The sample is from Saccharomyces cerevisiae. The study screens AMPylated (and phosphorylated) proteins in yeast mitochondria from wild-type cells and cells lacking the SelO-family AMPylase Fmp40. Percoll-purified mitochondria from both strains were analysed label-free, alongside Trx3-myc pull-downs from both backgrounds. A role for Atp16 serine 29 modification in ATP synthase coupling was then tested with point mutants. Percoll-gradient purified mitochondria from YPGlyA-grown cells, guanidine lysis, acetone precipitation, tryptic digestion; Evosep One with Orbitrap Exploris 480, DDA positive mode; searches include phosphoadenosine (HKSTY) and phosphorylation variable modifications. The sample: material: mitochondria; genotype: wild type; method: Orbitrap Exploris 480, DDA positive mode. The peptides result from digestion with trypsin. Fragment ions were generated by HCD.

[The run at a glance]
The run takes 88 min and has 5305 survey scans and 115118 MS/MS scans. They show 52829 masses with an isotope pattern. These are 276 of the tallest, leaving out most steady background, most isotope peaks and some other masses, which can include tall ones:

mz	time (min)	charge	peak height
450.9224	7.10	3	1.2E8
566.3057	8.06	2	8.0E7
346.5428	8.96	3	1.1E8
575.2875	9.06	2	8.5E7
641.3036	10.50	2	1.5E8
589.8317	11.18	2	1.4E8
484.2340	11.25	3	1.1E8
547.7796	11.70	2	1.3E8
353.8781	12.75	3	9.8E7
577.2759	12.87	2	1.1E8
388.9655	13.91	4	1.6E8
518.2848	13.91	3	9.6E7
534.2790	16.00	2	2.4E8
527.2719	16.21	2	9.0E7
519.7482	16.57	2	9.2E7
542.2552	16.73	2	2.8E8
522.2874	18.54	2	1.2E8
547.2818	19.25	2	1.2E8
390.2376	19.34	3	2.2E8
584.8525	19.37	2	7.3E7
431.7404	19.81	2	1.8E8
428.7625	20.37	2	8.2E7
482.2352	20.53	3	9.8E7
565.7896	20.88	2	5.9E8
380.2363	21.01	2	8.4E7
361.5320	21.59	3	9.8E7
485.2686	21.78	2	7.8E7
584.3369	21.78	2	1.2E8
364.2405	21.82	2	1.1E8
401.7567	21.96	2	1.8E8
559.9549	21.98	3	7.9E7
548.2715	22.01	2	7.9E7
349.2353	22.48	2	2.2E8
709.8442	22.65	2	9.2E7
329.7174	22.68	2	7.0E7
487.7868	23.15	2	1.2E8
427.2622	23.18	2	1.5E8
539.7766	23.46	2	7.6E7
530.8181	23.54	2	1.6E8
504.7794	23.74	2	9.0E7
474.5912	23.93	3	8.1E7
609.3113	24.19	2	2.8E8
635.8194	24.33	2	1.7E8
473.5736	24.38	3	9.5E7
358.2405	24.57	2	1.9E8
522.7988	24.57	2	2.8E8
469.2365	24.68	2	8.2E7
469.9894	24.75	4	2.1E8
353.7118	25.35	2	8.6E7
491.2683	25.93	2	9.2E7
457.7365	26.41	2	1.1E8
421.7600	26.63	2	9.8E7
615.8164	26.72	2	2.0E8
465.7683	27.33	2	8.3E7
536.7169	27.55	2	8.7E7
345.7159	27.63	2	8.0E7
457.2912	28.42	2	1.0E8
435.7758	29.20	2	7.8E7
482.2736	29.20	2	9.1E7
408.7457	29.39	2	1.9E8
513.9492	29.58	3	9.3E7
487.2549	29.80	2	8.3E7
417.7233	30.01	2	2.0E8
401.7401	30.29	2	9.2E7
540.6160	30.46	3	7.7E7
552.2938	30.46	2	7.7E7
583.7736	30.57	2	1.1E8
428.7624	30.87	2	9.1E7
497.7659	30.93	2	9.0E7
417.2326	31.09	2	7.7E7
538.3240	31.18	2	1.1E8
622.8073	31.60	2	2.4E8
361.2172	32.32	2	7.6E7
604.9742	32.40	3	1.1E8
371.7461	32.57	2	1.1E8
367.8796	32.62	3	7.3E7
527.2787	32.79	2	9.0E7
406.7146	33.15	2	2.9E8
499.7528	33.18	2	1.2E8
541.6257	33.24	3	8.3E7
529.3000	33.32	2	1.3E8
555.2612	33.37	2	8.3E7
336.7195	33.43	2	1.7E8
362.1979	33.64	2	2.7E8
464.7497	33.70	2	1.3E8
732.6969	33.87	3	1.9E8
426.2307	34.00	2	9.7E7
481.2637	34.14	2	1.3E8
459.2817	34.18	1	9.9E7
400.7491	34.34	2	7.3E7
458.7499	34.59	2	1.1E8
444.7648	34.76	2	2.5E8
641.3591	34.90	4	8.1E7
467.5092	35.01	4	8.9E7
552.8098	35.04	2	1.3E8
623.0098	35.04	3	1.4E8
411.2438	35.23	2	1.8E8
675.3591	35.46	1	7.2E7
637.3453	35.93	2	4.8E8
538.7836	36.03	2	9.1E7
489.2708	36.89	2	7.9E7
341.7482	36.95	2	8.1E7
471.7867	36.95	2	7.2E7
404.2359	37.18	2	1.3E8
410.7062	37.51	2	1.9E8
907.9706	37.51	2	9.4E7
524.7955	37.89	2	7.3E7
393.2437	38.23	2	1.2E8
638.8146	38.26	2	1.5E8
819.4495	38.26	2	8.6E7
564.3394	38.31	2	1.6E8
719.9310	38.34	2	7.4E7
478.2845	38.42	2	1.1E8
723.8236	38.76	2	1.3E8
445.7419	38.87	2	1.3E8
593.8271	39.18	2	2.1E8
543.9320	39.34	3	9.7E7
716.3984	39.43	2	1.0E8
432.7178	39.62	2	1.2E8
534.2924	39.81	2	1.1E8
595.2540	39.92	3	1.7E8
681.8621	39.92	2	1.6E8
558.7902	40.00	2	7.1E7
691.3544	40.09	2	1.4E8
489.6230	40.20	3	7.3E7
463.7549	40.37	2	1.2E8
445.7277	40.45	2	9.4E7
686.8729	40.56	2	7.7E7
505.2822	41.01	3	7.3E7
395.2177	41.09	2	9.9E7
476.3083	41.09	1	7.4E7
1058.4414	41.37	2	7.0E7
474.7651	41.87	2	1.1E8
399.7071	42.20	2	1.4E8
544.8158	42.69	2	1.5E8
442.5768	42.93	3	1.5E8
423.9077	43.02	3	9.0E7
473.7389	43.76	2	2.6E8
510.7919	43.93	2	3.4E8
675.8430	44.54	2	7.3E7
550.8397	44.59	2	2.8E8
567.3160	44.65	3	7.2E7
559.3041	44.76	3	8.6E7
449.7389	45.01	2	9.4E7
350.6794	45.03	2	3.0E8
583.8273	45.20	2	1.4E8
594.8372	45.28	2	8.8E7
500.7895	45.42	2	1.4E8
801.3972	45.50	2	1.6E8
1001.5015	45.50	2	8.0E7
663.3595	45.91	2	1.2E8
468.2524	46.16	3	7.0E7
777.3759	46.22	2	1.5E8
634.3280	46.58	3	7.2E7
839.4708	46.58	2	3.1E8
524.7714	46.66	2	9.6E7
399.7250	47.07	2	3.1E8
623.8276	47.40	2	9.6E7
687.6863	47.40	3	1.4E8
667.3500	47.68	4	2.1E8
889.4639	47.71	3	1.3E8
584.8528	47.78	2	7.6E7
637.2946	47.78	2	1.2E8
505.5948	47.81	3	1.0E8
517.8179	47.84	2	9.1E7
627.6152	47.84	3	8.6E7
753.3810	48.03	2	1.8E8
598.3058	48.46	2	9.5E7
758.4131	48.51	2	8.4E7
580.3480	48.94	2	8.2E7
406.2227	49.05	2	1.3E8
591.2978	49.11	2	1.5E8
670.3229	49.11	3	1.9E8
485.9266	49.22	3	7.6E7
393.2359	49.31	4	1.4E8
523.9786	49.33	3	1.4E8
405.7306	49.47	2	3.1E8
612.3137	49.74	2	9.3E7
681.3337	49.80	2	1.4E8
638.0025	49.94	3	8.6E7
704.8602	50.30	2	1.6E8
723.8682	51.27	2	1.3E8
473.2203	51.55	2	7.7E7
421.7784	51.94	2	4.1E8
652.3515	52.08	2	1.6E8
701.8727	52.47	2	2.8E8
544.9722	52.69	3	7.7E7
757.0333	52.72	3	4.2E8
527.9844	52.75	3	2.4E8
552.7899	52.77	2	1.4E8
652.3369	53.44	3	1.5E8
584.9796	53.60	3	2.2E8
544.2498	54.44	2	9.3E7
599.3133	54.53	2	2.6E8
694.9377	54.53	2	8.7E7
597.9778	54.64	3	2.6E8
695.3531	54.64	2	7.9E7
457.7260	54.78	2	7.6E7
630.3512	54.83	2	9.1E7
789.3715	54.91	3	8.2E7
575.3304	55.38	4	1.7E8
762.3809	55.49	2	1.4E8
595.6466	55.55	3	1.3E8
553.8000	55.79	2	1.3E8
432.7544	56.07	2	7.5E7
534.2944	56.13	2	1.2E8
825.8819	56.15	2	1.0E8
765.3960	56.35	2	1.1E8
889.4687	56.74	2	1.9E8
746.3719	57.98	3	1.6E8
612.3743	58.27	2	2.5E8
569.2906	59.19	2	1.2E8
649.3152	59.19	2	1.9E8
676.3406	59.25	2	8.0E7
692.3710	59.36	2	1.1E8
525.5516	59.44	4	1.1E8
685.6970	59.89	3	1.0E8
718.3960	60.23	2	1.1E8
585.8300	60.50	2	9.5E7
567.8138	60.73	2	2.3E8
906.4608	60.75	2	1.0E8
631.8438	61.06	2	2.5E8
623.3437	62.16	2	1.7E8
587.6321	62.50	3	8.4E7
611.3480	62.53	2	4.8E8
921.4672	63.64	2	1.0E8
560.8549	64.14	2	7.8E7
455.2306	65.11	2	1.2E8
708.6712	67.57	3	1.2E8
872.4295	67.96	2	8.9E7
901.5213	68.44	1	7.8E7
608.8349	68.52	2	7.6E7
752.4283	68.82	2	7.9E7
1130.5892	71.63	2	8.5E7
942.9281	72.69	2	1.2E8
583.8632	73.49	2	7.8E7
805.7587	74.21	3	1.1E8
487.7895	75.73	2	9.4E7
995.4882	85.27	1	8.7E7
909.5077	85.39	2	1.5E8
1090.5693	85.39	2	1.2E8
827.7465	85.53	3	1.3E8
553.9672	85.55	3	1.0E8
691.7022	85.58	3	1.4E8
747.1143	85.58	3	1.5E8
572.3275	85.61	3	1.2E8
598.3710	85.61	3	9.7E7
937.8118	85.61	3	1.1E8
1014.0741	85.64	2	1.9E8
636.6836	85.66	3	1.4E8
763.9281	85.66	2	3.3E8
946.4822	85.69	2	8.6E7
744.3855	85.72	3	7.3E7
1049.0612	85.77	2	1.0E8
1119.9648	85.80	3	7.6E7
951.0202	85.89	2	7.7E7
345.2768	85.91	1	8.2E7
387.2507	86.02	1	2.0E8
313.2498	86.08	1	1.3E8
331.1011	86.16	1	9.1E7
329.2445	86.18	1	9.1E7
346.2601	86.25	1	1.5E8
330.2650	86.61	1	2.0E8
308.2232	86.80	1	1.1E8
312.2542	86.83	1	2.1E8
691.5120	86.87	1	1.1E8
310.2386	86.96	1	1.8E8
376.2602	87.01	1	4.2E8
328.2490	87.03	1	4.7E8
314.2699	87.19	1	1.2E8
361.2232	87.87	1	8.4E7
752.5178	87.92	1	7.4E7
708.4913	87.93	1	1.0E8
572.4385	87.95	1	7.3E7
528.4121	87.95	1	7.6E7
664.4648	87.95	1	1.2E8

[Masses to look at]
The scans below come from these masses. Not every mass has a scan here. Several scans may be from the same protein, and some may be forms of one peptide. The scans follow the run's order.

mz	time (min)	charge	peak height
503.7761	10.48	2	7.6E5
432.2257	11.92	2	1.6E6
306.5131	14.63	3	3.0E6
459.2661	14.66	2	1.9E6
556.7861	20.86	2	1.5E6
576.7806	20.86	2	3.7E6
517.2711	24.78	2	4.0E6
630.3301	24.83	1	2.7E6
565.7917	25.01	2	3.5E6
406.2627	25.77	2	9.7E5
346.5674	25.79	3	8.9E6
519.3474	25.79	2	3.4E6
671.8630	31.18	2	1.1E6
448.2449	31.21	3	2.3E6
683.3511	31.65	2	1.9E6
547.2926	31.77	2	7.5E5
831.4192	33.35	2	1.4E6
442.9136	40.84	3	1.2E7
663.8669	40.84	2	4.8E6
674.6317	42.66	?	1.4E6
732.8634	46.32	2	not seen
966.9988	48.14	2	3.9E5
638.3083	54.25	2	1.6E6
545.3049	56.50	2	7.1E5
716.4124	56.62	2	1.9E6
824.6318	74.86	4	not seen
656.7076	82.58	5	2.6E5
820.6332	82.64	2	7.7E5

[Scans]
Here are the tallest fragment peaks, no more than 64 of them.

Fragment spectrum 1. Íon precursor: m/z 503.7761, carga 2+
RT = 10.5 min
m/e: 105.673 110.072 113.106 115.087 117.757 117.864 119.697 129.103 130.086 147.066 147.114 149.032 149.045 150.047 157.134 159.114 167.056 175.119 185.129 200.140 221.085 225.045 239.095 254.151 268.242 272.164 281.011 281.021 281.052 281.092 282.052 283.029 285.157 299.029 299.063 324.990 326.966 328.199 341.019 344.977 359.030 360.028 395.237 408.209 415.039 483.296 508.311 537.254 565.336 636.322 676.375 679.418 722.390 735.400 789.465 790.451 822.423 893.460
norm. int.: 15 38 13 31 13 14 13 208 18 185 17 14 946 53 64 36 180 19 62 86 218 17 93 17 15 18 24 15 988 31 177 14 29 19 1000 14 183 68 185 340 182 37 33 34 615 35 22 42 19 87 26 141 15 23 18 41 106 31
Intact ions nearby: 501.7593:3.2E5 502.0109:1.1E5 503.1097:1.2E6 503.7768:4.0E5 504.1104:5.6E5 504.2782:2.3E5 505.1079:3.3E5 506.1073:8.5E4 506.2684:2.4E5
Ranked matches: {"LASVVESSSK": 0.90}
Source protein: Large ribosomal subunit protein uL23m (MRP20, P32387)
Ion assignments: y1 147.114 | y4 408.209 | y5 537.254 | y6 636.322 | y8 822.423 | y9 893.460 | b2 185.129 | b3 272.164 | y1-H2O 129.103 | y1-NH3 130.086 | b3-H2O 254.151 | a2 157.134

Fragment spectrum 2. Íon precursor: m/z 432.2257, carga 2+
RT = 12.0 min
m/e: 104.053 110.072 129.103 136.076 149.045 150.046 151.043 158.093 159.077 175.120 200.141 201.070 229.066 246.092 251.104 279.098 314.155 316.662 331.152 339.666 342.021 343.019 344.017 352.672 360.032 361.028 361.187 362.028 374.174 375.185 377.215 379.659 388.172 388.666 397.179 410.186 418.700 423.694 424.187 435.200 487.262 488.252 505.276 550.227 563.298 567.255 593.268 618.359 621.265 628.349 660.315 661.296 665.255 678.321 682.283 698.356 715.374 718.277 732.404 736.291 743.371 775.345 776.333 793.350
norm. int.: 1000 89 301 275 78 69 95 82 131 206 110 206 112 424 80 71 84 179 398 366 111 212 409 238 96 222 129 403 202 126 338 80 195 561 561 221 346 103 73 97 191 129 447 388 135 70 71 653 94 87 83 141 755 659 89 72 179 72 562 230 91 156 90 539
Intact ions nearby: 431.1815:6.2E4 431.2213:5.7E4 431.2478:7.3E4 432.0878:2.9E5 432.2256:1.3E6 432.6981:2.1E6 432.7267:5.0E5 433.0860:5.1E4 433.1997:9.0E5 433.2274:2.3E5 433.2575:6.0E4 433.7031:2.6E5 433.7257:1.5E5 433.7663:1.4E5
Ranked matches: {"MNLQTTR": 0.99}
Source protein: Large ribosomal subunit protein uL23m (MRP20, P32387)
Ion assignments: y1 175.120 | y3 377.215 | y4 505.276 | y5 618.359 | y6 732.404 | b2 246.092 | y1-NH3 158.093 | y4-H2O 487.262 | y4-NH3 488.252 | y6-NH3 715.374 | b2-NH3 229.066 | immonium M 104.053

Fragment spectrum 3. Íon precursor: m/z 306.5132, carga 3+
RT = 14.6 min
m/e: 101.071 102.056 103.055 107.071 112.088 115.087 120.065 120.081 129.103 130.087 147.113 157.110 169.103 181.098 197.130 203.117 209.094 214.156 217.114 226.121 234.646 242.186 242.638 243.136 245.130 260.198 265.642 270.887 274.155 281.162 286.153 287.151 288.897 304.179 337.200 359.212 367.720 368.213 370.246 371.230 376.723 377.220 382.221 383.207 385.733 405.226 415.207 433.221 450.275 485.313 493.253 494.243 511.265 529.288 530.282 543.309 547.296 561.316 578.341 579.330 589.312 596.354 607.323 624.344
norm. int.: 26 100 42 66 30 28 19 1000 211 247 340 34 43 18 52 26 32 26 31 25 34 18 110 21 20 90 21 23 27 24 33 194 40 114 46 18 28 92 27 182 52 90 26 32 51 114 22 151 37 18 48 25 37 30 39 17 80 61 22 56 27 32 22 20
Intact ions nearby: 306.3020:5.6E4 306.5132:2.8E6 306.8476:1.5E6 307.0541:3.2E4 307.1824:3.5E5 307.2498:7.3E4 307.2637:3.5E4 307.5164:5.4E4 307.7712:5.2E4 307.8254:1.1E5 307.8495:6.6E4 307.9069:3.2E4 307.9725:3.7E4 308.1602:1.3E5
Ranked matches: {"FREPQIK": 0.99}
Source protein: Large ribosomal subunit protein uL23m (MRP20, P32387)
Ion assignments: y1 147.113 | y2 260.198 | y4 485.313 | y6 2+ 385.733 | b2 304.179 | b3 433.221 | b3 2+ 217.114 | b4 530.282 | b4 2+ 265.642 | y1-H2O 129.103 | y1-NH3 130.087 | y2-H2O 242.186 | y3-H2O 370.246 | y3-NH3 371.230 | y4-NH3 2+ 234.646 | y5-H2O 596.354 | y6-H2O 2+ 376.723 | y6-NH3 2+ 377.220 | b2-NH3 287.151 | b3-H2O 415.207 | a3 405.226 | internal PQ 226.121 | internal RE 286.153 | internal REP 383.207 | internal REPQ 511.265 | immonium Q 101.071 | immonium E 102.056 | immonium R-NH3 112.088 | immonium F 120.081

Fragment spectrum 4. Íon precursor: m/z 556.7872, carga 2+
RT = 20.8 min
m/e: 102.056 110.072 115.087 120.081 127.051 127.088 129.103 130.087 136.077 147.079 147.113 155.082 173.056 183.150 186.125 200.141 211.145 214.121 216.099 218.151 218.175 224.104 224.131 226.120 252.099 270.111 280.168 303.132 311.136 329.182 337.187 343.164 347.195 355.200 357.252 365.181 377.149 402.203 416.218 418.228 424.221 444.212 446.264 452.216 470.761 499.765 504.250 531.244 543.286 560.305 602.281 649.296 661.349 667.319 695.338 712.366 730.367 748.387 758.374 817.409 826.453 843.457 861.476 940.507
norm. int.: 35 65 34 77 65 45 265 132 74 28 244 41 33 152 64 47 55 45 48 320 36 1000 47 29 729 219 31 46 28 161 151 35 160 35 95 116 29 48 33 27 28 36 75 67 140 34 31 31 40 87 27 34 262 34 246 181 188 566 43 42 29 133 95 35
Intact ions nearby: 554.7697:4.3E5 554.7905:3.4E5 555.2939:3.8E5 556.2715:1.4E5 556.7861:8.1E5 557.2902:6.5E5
Ranked matches: {"DGPLS(-h2o)TNVEAK": 0.65, "DGPLST(-h2o)NVEAK": 0.05}
Positional isomers that this scan does not fully resolve.
Source protein: Non-selective voltage-gated ion channel 1 (POR1, P04840), if the peptide is right
Ion assignments for the leading candidate: y1 147.113 | y2 218.151 | y3 347.195 | y4 446.264 | y5 560.305 | y6 661.349 | y7 730.367 | y8 843.457 | y9 940.507 | y9 2+ 470.761 | b2 173.056 | b3 270.111 | b5 452.216 | y1-H2O 129.103 | y1-NH3 130.087 | y2-H2O 200.141 | y3-H2O 329.182 | y5-NH3 543.286 | y7-H2O 712.366 | b3-H2O 252.099 | b4-H2O 365.181 | b7-H2O 649.296 | a5 424.221 | internal GP-CO 127.088 | internal GP 155.082 | internal PL-CO 183.150 | internal NV-CO 186.125 | internal PL 211.145 | internal NV 214.121 | internal TN 216.099 | internal PLS(-h2o) 280.168 | internal GPLS(-h2o) 337.187 | internal NVE 343.164 | internal TNVE 444.212 | immonium E 102.056

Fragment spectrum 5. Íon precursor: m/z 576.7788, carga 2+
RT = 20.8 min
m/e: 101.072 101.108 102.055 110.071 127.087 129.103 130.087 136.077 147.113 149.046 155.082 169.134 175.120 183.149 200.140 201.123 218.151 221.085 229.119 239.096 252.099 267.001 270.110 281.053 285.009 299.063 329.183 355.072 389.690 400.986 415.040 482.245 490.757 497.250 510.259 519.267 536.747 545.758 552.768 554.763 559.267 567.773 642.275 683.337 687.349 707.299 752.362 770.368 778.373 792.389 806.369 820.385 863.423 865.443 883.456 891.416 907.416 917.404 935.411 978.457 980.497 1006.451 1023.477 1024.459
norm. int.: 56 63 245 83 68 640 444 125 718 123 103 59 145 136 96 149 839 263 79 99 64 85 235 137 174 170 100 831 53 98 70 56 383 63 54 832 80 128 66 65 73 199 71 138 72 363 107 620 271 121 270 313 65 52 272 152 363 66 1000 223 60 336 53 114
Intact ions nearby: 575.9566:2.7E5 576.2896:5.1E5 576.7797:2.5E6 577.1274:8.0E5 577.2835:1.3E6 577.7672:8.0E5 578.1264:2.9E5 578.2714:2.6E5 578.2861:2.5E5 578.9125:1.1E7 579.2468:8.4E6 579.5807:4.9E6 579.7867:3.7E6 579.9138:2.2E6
Ranked matches: unknown

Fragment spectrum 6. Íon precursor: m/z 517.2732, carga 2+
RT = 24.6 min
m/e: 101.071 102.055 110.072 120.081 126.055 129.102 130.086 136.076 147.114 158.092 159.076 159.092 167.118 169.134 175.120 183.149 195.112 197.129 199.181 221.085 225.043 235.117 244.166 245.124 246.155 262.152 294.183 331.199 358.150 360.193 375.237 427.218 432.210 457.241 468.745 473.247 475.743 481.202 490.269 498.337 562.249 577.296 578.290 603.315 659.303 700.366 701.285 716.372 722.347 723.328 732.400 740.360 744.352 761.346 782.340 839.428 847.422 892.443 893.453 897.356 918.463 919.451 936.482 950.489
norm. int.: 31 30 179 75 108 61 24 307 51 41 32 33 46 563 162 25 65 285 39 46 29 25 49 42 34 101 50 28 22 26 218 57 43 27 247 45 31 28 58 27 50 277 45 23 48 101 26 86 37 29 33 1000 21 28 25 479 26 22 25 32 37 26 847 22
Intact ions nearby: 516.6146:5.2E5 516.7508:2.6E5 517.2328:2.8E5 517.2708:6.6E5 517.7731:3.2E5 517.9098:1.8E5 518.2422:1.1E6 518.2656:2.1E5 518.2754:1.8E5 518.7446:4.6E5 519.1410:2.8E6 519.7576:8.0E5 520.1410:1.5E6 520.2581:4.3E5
Ranked matches: {"PPVYSDISR": 0.99}
Source protein: Non-selective voltage-gated ion channel 1 (POR1, P04840)
Ion assignments: y1 175.120 | y2 262.152 | y3 375.237 | y5 577.296 | y6 740.360 | y7 839.428 | y8 936.482 | y8 2+ 468.745 | b2 195.112 | b3 294.183 | b6 659.303 | y1-NH3 158.092 | y2-NH3 245.124 | y6-H2O 722.347 | y6-NH3 723.328 | y8-H2O 918.463 | y8-NH3 919.451 | a2 167.118 | internal PV-CO 169.134 | internal PV 197.129 | internal PVY 360.193 | internal PVYSD 562.249 | immonium Y 136.076

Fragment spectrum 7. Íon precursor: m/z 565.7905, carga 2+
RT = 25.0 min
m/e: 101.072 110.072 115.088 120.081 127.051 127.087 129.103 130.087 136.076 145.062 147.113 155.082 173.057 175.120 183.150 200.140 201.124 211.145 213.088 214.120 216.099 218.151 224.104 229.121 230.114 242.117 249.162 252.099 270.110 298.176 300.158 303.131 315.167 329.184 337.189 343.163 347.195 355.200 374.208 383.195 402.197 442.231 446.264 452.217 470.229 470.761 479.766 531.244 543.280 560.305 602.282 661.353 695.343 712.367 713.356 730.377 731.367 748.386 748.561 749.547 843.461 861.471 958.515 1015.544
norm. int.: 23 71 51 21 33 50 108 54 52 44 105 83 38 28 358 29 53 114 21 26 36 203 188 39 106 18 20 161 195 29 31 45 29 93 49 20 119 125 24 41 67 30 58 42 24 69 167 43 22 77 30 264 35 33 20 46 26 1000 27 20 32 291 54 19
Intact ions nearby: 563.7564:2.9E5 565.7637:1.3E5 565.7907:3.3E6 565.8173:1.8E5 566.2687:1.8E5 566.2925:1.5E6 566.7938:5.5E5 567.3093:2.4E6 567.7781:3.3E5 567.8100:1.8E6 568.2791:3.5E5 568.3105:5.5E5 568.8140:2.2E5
Ranked matches: {"DGPLSTNVEAK": 0.99}
Source protein: Non-selective voltage-gated ion channel 1 (POR1, P04840)
Ion assignments: y1 147.113 | y2 218.151 | y3 347.195 | y4 446.264 | y5 560.305 | y6 661.353 | y7 748.386 | y8 861.471 | y9 958.515 | y9 2+ 479.766 | y10 1015.544 | b2 173.057 | b3 270.110 | b4 383.195 | b5 470.229 | y1-H2O 129.103 | y1-NH3 130.087 | y2-H2O 200.140 | y2-NH3 201.124 | y3-H2O 329.184 | y5-NH3 543.280 | y7-H2O 730.377 | y7-NH3 731.367 | y8-H2O 843.461 | y9-H2O 2+ 470.761 | b3-H2O 252.099 | b5-H2O 452.217 | a2 145.062 | a3 242.117 | a4 355.200 | a5 442.231 | internal GP-CO 127.087 | internal GP 155.082 | internal PL-CO 183.150 | internal PL 211.145 | internal NV 214.120 | internal TN 216.099 | internal VE 229.121 | internal PLS 298.176 | internal VEA 300.158 | internal STN 303.131 | internal TNV 315.167 | internal NVE 343.163 | internal STNV 402.197

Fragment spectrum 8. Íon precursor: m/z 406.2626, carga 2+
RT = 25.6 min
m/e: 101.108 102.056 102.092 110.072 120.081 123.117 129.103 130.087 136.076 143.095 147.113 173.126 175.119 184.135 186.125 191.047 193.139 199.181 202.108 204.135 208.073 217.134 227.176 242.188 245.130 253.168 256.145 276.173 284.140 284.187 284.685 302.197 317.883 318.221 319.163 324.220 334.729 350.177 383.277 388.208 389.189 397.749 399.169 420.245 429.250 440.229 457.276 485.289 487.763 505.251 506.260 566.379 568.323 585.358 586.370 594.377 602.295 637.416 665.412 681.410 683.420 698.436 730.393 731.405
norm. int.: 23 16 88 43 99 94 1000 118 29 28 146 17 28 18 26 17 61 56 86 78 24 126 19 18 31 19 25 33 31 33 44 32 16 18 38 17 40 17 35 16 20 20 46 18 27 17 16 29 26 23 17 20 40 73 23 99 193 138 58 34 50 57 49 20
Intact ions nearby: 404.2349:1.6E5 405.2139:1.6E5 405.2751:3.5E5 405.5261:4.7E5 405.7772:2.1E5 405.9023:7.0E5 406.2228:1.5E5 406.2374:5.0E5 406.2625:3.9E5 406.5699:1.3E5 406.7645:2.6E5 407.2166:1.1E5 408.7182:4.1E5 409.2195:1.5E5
Ranked matches: {"LLRPNAK": 0.98}
Source protein: Large ribosomal subunit protein uL23m (MRP20, P32387)
Ion assignments: y1 147.113 | y4 429.250 | y5 585.358 | y6 698.436 | b2 227.176 | b3 383.277 | b5 594.377 | b6 665.412 | y1-H2O 129.103 | y1-NH3 130.087 | y5-NH3 568.323 | y6-NH3 681.410 | a2 199.181 | a5 566.379 | a6 637.416 | precursor-NH3 2+ 397.749 | immonium K 101.108

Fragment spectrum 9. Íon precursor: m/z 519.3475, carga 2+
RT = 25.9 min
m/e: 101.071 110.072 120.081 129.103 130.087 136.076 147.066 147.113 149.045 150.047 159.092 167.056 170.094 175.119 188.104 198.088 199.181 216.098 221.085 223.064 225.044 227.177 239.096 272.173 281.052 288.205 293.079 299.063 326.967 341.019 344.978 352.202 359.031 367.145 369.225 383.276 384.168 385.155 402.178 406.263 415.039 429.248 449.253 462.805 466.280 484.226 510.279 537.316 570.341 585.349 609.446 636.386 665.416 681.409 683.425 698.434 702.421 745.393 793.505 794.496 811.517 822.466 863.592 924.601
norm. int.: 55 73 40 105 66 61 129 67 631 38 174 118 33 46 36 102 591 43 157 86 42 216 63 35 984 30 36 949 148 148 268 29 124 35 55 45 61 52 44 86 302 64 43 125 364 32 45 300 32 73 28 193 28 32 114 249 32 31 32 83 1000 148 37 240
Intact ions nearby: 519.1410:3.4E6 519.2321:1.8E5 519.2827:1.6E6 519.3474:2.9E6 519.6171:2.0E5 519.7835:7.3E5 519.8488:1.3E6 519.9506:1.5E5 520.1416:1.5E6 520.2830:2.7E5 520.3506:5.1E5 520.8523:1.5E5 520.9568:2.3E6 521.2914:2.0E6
Against scan 8, this peptide measures about 226.17 Da heavier. The two peak together, so the shorter may have broken off the longer in the ion source. Recurring here: that scan's b2, y1, y4, y5 and y6. Moved by the same mass: scan 8's b3 to 609.446 (b5 here).
Ranked matches: {"IILLRPNAK": 0.99}
Source protein: Large ribosomal subunit protein uL23m (MRP20, P32387)
Ion assignments: y1 147.113 | y4 429.248 | y5 585.349 | y6 698.434 | y7 811.517 | y7 2+ 406.263 | y8 924.601 | y8 2+ 462.805 | b2 227.177 | b5 609.446 | y1-H2O 129.103 | y1-NH3 130.087 | y6-NH3 681.409 | y7-NH3 794.496 | a2 199.181 | internal LLR 383.276

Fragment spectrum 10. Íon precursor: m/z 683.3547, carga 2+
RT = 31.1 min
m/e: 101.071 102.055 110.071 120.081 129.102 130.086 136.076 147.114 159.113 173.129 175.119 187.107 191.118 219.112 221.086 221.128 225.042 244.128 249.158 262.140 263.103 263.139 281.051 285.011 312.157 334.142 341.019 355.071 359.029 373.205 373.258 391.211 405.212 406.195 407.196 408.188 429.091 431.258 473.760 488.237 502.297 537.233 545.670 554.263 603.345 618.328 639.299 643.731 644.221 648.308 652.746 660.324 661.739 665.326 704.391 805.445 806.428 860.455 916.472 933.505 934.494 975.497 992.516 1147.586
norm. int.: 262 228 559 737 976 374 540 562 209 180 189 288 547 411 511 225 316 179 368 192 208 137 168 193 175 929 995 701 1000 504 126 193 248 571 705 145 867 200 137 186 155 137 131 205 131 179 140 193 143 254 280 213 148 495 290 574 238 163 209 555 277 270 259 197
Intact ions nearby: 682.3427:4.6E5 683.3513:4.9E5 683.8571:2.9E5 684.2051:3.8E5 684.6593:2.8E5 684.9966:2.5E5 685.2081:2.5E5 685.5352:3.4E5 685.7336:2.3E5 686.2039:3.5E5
Ranked matches: {"AFDVQTTTANGIK": 0.99}
Source protein: Non-selective voltage-gated ion channel 1 (POR1, P04840)
Ion assignments: y1 147.114 | y4 431.258 | y5 502.297 | y6 603.345 | y7 704.391 | y8 805.445 | y9 933.505 | y11 1147.586 | b2 219.112 | b3 334.142 | y1-H2O 129.102 | y1-NH3 130.086 | y9-NH3 916.472 | a2 191.118 | immonium Q 101.071 | immonium F 120.081

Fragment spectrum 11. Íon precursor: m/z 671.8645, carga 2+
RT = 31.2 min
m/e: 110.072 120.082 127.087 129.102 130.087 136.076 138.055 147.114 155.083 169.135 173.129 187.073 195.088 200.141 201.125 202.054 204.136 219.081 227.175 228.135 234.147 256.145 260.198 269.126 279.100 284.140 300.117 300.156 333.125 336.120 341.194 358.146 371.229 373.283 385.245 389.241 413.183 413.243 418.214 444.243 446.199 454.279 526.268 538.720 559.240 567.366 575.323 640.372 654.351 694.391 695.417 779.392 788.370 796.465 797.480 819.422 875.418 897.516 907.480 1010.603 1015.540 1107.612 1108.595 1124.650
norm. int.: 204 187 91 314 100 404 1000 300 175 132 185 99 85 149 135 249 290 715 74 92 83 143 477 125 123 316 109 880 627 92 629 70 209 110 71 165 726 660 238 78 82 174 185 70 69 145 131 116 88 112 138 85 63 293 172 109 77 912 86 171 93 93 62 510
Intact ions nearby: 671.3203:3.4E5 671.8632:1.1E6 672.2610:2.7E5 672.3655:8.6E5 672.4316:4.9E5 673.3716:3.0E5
Ranked matches: {"AM(ox)NITTQLLHGK": 0.99}
Source protein: Large ribosomal subunit protein uL23m (MRP20, P32387)
Ion assignments: y1 147.114 | y2 204.136 | y3 341.194 | y4 454.279 | y5 567.366 | y6 695.417 | y7 796.465 | y8 897.516 | y9 1010.603 | y10 1124.650 | b2 219.081 | b3 333.125 | y1-H2O 129.102 | y1-NH3 130.087 | y10-NH3 1107.612 | b2-CH4SO 155.083 | b3-CH4SO 269.126 | immonium H 110.072

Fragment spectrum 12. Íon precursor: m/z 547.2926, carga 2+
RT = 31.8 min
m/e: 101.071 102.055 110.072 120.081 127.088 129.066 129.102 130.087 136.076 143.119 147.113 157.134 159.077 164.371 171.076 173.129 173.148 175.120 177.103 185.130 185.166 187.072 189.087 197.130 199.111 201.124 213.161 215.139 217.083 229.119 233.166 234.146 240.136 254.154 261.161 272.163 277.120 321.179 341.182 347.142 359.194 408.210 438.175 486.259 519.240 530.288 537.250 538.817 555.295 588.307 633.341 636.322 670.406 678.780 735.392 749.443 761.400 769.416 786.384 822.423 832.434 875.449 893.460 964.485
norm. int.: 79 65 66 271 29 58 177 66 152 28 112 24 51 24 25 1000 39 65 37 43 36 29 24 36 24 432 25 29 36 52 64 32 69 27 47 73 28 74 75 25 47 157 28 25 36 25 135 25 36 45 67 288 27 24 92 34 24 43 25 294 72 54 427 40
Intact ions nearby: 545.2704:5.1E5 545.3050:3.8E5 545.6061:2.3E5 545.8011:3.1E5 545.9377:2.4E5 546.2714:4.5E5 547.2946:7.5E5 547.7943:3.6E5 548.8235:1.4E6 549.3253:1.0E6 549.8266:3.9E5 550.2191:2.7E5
Relative to scan 1, the neutral mass is about 87.03 Da heavier. Shared peaks include that scan's y1, y4, y5, y6, y8 and y9. Moved by the same mass: that scan's b2 to 272.163 (b3 here), b3 to 359.194 (b4 here).
Ranked matches: {"SLASVVESSSK": 0.99}
Source protein: Large ribosomal subunit protein uL23m (MRP20, P32387)
Ion assignments: y1 147.113 | y2 234.146 | y3 321.179 | y4 408.210 | y5 537.250 | y6 636.322 | y7 735.392 | y8 822.423 | y9 893.460 | b2 201.124 | b3 272.163 | b4 359.194 | y1-H2O 129.102 | y1-NH3 130.087 | y5-H2O 519.240 | y9-H2O 875.449 | b3-H2O 254.154 | b4-H2O 341.182 | a2 173.129 | internal LA-CO 157.134 | internal AS 159.077 | internal LA 185.130 | internal ES-CO 189.087 | internal ES 217.083 | internal VE 229.119 | immonium E 102.055

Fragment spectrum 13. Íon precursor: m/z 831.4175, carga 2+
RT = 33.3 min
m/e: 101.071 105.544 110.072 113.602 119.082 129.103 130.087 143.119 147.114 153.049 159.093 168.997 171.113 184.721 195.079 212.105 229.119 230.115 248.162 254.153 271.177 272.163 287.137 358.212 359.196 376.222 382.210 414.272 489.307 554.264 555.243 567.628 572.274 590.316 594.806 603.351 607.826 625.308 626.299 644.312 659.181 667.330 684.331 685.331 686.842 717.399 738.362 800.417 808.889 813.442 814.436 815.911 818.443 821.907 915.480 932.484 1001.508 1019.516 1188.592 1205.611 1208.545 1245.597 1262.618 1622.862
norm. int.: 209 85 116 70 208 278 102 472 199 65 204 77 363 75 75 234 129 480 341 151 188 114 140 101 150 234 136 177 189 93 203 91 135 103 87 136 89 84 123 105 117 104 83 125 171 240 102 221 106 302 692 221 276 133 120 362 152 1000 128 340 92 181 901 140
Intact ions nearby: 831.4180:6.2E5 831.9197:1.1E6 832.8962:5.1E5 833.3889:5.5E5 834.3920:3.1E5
Ranked matches: {"GLTQGWSNTNNLQTK": 0.99}
Source protein: Non-selective voltage-gated ion channel 1 (POR1, P04840)
Ion assignments: y1 147.114 | y2 248.162 | y3 376.222 | y4 489.307 | y5 603.351 | y6 717.399 | y7 818.443 | y8 932.484 | y9 1019.516 | y11 1262.618 | b2 171.113 | b3 272.163 | y1-H2O 129.103 | y1-NH3 130.087 | y3-H2O 358.212 | y3-NH3 359.196 | y9-H2O 1001.508 | y11-NH3 1245.597 | y12-H2O 2+ 686.842 | b3-H2O 254.153 | b4-H2O 382.210 | b6-H2O 625.308 | b6-NH3 626.299 | a2 143.119 | internal TQ-H2O 212.105 | internal TQ 230.115 | internal TQG 287.137 | immonium Q 101.071 | immonium W 159.093

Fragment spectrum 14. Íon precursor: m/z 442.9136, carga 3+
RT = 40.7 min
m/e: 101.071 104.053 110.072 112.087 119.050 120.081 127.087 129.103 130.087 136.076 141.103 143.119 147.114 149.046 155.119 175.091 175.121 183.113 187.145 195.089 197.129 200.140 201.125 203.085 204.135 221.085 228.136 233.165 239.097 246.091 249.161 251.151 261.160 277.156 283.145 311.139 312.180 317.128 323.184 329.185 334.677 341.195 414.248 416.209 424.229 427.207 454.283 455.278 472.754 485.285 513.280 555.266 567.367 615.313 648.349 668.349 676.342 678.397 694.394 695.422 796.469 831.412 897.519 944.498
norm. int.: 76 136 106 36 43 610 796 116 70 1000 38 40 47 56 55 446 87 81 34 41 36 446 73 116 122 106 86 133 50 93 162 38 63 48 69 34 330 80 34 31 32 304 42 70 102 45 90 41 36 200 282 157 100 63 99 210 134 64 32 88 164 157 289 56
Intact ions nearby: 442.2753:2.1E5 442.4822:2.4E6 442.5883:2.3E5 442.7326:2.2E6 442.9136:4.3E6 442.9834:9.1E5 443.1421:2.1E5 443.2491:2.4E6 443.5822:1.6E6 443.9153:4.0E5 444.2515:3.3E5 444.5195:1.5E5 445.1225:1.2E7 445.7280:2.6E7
Relative to scan 11, the neutral mass is about 16.00 Da lighter. Shared peaks include scan 11's y1, y2, y3, y4, y5, y6, y7 and y8. Shifted by that mass: scan 11's b2 to 203.085, b3 to 317.128.
Ranked matches: {"AMNITTQLLHGK": 0.99}
Source protein: Large ribosomal subunit protein uL23m (MRP20, P32387)
Ion assignments: y1 147.114 | y2 204.135 | y3 341.195 | y4 454.283 | y5 567.367 | y6 695.422 | y7 796.469 | y8 897.519 | b2 203.085 | b3 317.128 | y1-H2O 129.103 | y1-NH3 130.087 | y3-H2O 323.184 | y6-NH3 678.397 | a2 175.091 | internal NIT 329.185 | immonium Q 101.071 | immonium M 104.053 | immonium H 110.072

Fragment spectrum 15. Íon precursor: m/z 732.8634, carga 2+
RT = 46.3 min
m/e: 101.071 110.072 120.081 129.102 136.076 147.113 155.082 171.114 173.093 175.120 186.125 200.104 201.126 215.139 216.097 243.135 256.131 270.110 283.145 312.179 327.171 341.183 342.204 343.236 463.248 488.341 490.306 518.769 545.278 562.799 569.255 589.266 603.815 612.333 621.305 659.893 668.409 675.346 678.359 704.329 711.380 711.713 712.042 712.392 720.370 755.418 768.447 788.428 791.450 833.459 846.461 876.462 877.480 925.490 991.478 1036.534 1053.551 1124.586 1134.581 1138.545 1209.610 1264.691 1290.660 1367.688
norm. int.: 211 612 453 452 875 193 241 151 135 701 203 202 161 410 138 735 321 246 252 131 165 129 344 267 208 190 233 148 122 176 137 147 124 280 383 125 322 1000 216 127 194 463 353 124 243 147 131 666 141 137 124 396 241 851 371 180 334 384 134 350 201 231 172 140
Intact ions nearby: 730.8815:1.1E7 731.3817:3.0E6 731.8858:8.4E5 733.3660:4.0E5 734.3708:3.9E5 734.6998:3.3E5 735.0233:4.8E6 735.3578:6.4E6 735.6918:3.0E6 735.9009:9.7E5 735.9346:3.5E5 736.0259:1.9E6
Ranked matches: {"PGTAFDGVVGPYER": 0.99}
Source protein: Large ribosomal subunit protein uL23m (MRP20, P32387)
Ion assignments: y1 175.120 | y5 621.305 | y6 720.370 | y8 876.462 | y9 991.478 | y10 1138.545 | y11 1209.610 | b2 155.082 | b3 256.131 | b4 327.171 | b6 589.266 | immonium F 120.081 | immonium Y 136.076

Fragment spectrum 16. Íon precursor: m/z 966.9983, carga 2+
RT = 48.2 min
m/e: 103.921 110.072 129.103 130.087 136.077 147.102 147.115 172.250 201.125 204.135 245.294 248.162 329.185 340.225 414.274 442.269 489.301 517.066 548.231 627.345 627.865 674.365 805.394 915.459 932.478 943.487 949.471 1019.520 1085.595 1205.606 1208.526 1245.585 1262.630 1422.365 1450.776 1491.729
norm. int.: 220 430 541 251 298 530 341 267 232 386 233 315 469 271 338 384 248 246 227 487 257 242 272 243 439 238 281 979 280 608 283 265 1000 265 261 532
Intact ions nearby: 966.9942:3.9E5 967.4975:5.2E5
Compared with scan 13, this peptide measures about 271.16 Da heavier. The peaks in common include scan 13's y1, y2, y4, y8, y9 and y11. Moved by the same mass: scan 13's b2 to 442.269 (b5 here).
Ranked matches: {"TGLGLTQGWSNTNNLQTK": 0.99}
Source protein: Non-selective voltage-gated ion channel 1 (POR1, P04840)
Ion assignments: y1 147.115 | y2 248.162 | y4 489.301 | y8 932.478 | y9 1019.520 | y10 1205.606 | y11 1262.630 | y13 1491.729 | b4 329.185 | b5 442.269 | y1-H2O 129.103 | y1-NH3 130.087 | y8-NH3 915.459 | y11-NH3 1245.585 | a5 414.274

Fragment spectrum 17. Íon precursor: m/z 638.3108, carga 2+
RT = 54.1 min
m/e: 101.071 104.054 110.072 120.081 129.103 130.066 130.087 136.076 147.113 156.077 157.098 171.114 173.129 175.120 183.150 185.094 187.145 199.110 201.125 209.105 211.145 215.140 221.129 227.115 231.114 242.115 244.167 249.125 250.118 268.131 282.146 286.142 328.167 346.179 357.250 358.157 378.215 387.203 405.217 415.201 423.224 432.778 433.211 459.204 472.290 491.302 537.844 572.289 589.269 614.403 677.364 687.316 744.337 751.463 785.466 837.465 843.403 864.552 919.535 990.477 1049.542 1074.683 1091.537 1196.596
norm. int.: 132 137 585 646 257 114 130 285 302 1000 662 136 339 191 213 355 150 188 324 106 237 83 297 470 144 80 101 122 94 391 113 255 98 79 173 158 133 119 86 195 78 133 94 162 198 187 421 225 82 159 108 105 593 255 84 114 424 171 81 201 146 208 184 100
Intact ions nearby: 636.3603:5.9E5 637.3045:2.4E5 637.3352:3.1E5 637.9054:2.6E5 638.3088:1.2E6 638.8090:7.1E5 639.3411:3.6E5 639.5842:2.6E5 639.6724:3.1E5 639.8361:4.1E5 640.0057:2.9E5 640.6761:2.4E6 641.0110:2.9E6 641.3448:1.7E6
Ranked matches: {"SPTFVGDLTMAH": 0.99}
Source protein: Non-selective voltage-gated ion channel 1 (POR1, P04840)
Ion assignments: y1 156.077 | y2 227.115 | y3 358.157 | y4 459.204 | y5 572.289 | y6 687.316 | y7 744.337 | y8 843.403 | y9 990.477 | y10 1091.537 | b2 185.094 | b3 286.142 | b4 433.211 | y2-H2O 209.105 | b3-H2O 268.131 | b4-H2O 415.201 | a2 157.098 | a4 405.217 | internal PT-CO 171.114 | internal LT-CO 187.145 | internal PT 199.110 | internal LT 215.140 | internal TF-CO 221.129 | internal TF-H2O 231.114 | internal TF 249.125 | internal PTF-H2O 328.167 | internal PTF 346.179 | immonium M 104.054 | immonium H 110.072 | immonium F 120.081

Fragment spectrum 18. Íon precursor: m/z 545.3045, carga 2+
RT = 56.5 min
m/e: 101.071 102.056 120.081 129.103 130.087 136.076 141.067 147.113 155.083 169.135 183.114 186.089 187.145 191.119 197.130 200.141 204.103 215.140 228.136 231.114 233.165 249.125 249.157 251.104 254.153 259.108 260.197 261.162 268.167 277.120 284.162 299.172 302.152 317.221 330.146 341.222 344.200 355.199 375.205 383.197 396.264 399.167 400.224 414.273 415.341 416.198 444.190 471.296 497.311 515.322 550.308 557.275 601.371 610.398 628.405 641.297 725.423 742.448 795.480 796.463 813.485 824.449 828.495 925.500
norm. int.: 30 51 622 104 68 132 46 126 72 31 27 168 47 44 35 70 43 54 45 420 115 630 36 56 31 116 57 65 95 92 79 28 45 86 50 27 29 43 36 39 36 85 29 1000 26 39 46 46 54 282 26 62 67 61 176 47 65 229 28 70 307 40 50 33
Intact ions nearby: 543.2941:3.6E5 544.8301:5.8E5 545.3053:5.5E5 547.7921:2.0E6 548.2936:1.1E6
Ranked matches: {"EFANLTPGLK": 0.99}
Source protein: Non-selective voltage-gated ion channel 1 (POR1, P04840)
Ion assignments: y1 147.113 | y2 260.197 | y3 317.221 | y4 414.273 | y5 515.322 | y6 628.405 | y7 742.448 | y8 813.485 | b2 277.120 | y1-H2O 129.103 | y1-NH3 130.087 | y4-H2O 396.264 | y5-H2O 497.311 | y5-H2O 2+ 249.157 | y6-H2O 610.398 | y7-NH3 725.423 | y8-H2O 795.480 | y8-NH3 796.463 | b2-H2O 259.108 | b3-H2O 330.146 | b4-H2O 444.190 | b5-H2O 557.275 | a1 102.056 | a2 249.125 | internal PG 155.083 | internal AN 186.089 | internal LT-CO 187.145 | internal LT-H2O 197.130 | internal NL-CO 200.141 | internal LT 215.140 | internal NL 228.136 | internal PGL 268.167 | internal ANL 299.172 | immonium F 120.081

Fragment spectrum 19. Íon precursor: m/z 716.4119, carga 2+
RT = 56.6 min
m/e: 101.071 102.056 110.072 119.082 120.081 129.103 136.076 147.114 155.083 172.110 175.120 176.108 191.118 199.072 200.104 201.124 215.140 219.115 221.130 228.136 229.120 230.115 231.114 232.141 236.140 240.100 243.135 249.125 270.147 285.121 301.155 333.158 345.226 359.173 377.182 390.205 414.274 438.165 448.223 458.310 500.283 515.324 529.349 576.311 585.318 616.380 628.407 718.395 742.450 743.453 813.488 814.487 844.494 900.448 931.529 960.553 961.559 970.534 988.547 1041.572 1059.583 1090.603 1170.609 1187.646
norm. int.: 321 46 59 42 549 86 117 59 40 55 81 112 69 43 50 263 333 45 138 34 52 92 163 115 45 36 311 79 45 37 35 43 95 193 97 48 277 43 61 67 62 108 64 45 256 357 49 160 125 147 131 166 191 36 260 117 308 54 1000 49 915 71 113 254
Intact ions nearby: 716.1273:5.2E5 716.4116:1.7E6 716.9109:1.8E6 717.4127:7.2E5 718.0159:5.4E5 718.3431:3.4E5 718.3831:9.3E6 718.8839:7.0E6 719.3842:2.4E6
Against scan 18, this peptide measures about 342.21 Da heavier. The peaks in common include scan 18's y1, y4, y5, y6, y7 and y8.
Ranked matches: {"TKLEFANLTPGLK": 0.90}
Source protein: Non-selective voltage-gated ion channel 1 (POR1, P04840)
Ion assignments: y1 147.114 | y4 414.274 | y5 515.324 | y6 628.407 | y7 742.450 | y8 813.488 | y9 960.553 | y1-H2O 129.103 | immonium E 102.056 | immonium F 120.081

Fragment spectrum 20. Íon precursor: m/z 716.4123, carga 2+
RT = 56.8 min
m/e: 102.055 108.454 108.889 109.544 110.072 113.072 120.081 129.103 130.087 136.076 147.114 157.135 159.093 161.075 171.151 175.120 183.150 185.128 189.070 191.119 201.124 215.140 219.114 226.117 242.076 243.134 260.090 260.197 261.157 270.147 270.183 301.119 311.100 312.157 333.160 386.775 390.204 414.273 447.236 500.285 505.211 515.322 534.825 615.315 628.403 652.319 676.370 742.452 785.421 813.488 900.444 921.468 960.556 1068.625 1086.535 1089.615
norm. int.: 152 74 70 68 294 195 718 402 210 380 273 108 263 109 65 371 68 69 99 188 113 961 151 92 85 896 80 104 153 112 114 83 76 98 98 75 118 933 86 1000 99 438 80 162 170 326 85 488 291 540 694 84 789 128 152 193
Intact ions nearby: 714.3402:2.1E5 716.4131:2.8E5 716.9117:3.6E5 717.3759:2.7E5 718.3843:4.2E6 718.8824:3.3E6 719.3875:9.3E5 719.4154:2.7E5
The same precursor as scan 19 and at about the same time. Shared peaks include scan 19's y1, y4, y5, y6, y7, y8 and y9.
Ranked matches: {"TKLEFANLTPGLK": 0.80, "TLKEFANLTPGLK": 0.10}
The order of two neighbouring residues is in doubt.
Source protein: Non-selective voltage-gated ion channel 1 (POR1, P04840), if the peptide is right
Ion assignments for the leading candidate: y1 147.114 | y2 260.197 | y4 414.273 | y5 515.322 | y6 628.403 | y7 742.452 | y8 813.488 | y9 960.556 | y1-H2O 129.103 | y1-NH3 130.087 | internal FAN 333.160 | internal LEF 390.204 | immonium E 102.055 | immonium F 120.081

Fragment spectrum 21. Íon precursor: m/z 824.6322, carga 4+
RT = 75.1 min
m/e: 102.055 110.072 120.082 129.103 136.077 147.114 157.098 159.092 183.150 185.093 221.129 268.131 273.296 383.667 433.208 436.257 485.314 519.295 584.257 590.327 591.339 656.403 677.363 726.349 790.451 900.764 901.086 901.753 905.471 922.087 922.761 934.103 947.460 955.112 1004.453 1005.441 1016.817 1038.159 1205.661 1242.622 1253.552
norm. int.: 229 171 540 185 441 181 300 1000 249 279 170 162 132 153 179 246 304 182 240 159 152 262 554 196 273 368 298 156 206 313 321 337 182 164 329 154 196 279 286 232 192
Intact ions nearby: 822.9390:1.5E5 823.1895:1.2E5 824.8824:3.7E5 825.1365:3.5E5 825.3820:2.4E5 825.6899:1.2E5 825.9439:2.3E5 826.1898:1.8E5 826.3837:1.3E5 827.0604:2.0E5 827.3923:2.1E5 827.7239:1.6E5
Ranked matches: {"SPTFVGDLTM(ox)AHEGIVGGAEFGYDISAGSISR + a calcium ion in place of two protons (+37.947 Da) (site open)": 0.40}
Source protein: Non-selective voltage-gated ion channel 1 (POR1, P04840), if the peptide is right
Ion assignments: y5 519.295 | y6 590.327 | y7 677.363 | y8 790.451 | y9 905.471 | y27 3+ 922.087 | y28 3+ 955.112 | b2 185.093 | b4 433.208 | b24 2+ 1253.552 | b3-H2O 268.131 | a2 157.098 | immonium E 102.055 | immonium H 110.072 | immonium F 120.082 | immonium Y 136.077

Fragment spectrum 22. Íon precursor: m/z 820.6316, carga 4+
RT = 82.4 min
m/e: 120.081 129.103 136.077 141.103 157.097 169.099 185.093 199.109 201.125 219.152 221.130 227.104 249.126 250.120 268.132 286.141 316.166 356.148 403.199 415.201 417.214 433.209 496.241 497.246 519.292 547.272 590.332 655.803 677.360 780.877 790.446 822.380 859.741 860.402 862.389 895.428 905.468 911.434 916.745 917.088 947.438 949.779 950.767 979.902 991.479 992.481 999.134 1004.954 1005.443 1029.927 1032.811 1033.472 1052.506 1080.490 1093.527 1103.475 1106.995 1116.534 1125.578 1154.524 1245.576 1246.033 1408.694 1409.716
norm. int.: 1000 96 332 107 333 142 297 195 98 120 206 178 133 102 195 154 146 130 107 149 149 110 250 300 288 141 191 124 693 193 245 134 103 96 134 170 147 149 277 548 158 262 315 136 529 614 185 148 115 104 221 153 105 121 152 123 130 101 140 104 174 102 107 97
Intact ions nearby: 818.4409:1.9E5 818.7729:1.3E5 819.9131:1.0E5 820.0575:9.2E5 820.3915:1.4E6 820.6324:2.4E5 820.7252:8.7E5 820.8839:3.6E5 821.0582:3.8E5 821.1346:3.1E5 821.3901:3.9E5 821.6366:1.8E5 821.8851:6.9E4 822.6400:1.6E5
Ranked matches: {"SPTFVGDLTMAHEGIVGGAEFGYDISAGSISR + a calcium ion in place of two protons (+37.947 Da) (site open)": 0.40}
Source protein: Non-selective voltage-gated ion channel 1 (POR1, P04840), if the peptide is right
Ion assignments: y5 519.292 | y6 590.332 | y7 677.360 | y8 790.446 | y9 905.468 | y11 1125.578 | y17 2+ 862.389 | y19 2+ 947.438 | y21 2+ 1080.490 | y27 3+ 916.745 | y28 3+ 949.779 | b2 185.093 | b3 286.141 | b4 433.209 | y22-H2O 2+ 1106.995 | b3-H2O 268.132 | b4-H2O 415.201 | a2 157.097 | immonium F 120.081 | immonium Y 136.077

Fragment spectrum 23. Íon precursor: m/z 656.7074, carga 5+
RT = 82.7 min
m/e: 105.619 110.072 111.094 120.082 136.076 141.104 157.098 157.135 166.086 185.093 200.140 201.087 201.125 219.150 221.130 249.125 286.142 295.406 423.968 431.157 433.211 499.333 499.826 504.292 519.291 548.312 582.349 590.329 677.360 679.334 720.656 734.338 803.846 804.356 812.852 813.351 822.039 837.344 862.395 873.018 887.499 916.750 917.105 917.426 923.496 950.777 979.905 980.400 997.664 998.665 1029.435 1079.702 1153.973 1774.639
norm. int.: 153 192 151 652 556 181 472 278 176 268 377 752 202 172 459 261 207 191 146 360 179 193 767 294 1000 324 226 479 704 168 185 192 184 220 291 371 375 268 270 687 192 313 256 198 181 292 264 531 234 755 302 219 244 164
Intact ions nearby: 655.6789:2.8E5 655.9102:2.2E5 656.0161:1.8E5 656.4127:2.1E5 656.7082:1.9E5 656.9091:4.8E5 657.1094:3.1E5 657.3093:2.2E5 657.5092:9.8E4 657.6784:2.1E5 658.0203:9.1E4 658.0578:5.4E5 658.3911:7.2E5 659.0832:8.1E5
Ranked matches: {"SPTFVGDLTMAHEGIVGGAEFGYDISAGSISR and a calcium ion in place of two protons (+37.947 Da), position not fixed by the fragments": 0.40}
Source protein: Non-selective voltage-gated ion channel 1 (POR1, P04840), if the peptide is right
Ion assignments: y5 519.291 | y6 590.329 | y7 677.360 | y16 2+ 812.852 | y17 2+ 862.395 | y21 3+ 720.656 | y27 3+ 916.750 | b2 185.093 | b3 286.142 | b4 433.211 | y16-H2O 2+ 803.846 | a2 157.098 | immonium H 110.072 | immonium F 120.082 | immonium Y 136.076 | y16 2+ iso1 813.351

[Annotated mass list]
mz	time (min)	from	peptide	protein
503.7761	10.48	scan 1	LASVVESSSK	MRP20
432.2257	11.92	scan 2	MNLQTTR	MRP20
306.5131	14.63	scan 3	FREPQIK	MRP20
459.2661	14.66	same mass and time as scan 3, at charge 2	FREPQIK	MRP20
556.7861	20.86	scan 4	DGPLS(-h2o)TNVEAK (uncertain)	POR1, if the peptide is right
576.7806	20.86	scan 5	unknown	-
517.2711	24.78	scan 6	PPVYSDISR	POR1
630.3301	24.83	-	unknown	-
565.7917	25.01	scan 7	DGPLSTNVEAK	POR1
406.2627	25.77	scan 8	LLRPNAK	MRP20
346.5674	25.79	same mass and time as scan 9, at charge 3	IILLRPNAK	MRP20
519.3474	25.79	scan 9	IILLRPNAK	MRP20
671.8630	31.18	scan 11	AM(ox)NITTQLLHGK	MRP20
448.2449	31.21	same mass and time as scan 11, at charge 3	AM(ox)NITTQLLHGK	MRP20
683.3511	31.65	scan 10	AFDVQTTTANGIK	POR1
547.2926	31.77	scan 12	SLASVVESSSK	MRP20
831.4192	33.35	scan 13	GLTQGWSNTNNLQTK	POR1
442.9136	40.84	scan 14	AMNITTQLLHGK	MRP20
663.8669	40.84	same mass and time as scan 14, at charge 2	AMNITTQLLHGK	MRP20
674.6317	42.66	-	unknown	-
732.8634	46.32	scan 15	PGTAFDGVVGPYER	MRP20
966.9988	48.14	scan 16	TGLGLTQGWSNTNNLQTK	POR1
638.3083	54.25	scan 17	SPTFVGDLTMAH	POR1
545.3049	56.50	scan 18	EFANLTPGLK	POR1
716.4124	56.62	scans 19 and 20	TKLEFANLTPGLK	POR1
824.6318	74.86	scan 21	SPTFVGDLTM(ox)AHEGIVGGAEFGYDISAGSISR, carrying a calcium ion in place of two protons (+37.947 Da) at an undetermined site (only a guess)	POR1, if the peptide is right
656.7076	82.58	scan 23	SPTFVGDLTMAHEGIVGGAEFGYDISAGSISR + a calcium ion in place of two protons (+37.947 Da) (site open) (only a guess)	POR1, if the peptide is right
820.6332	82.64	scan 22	SPTFVGDLTMAHEGIVGGAEFGYDISAGSISR with a calcium ion in place of two protons (+37.947 Da) (unlocalised) (only a guess)	POR1, if the peptide is right

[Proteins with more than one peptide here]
- Scans 1, 2, 3, 8, 9, 11, 12, 14 and 15: 8 peptides of Large ribosomal subunit protein uL23m (MRP20, P32387). These scans cover residues 33-43, 91-99, 130-141, 145-158 and 208-221 of its 263 residues.
- Scans 6, 7, 10, 13, 16, 17, 18 and 19: 8 peptides of Non-selective voltage-gated ion channel 1 (POR1, P04840). These scans cover residues 3-11, 28-40, 51-61, 67-95 and 133-144 of its 283 residues. Scans 4, 20, 21, 22 and 23 may belong here too.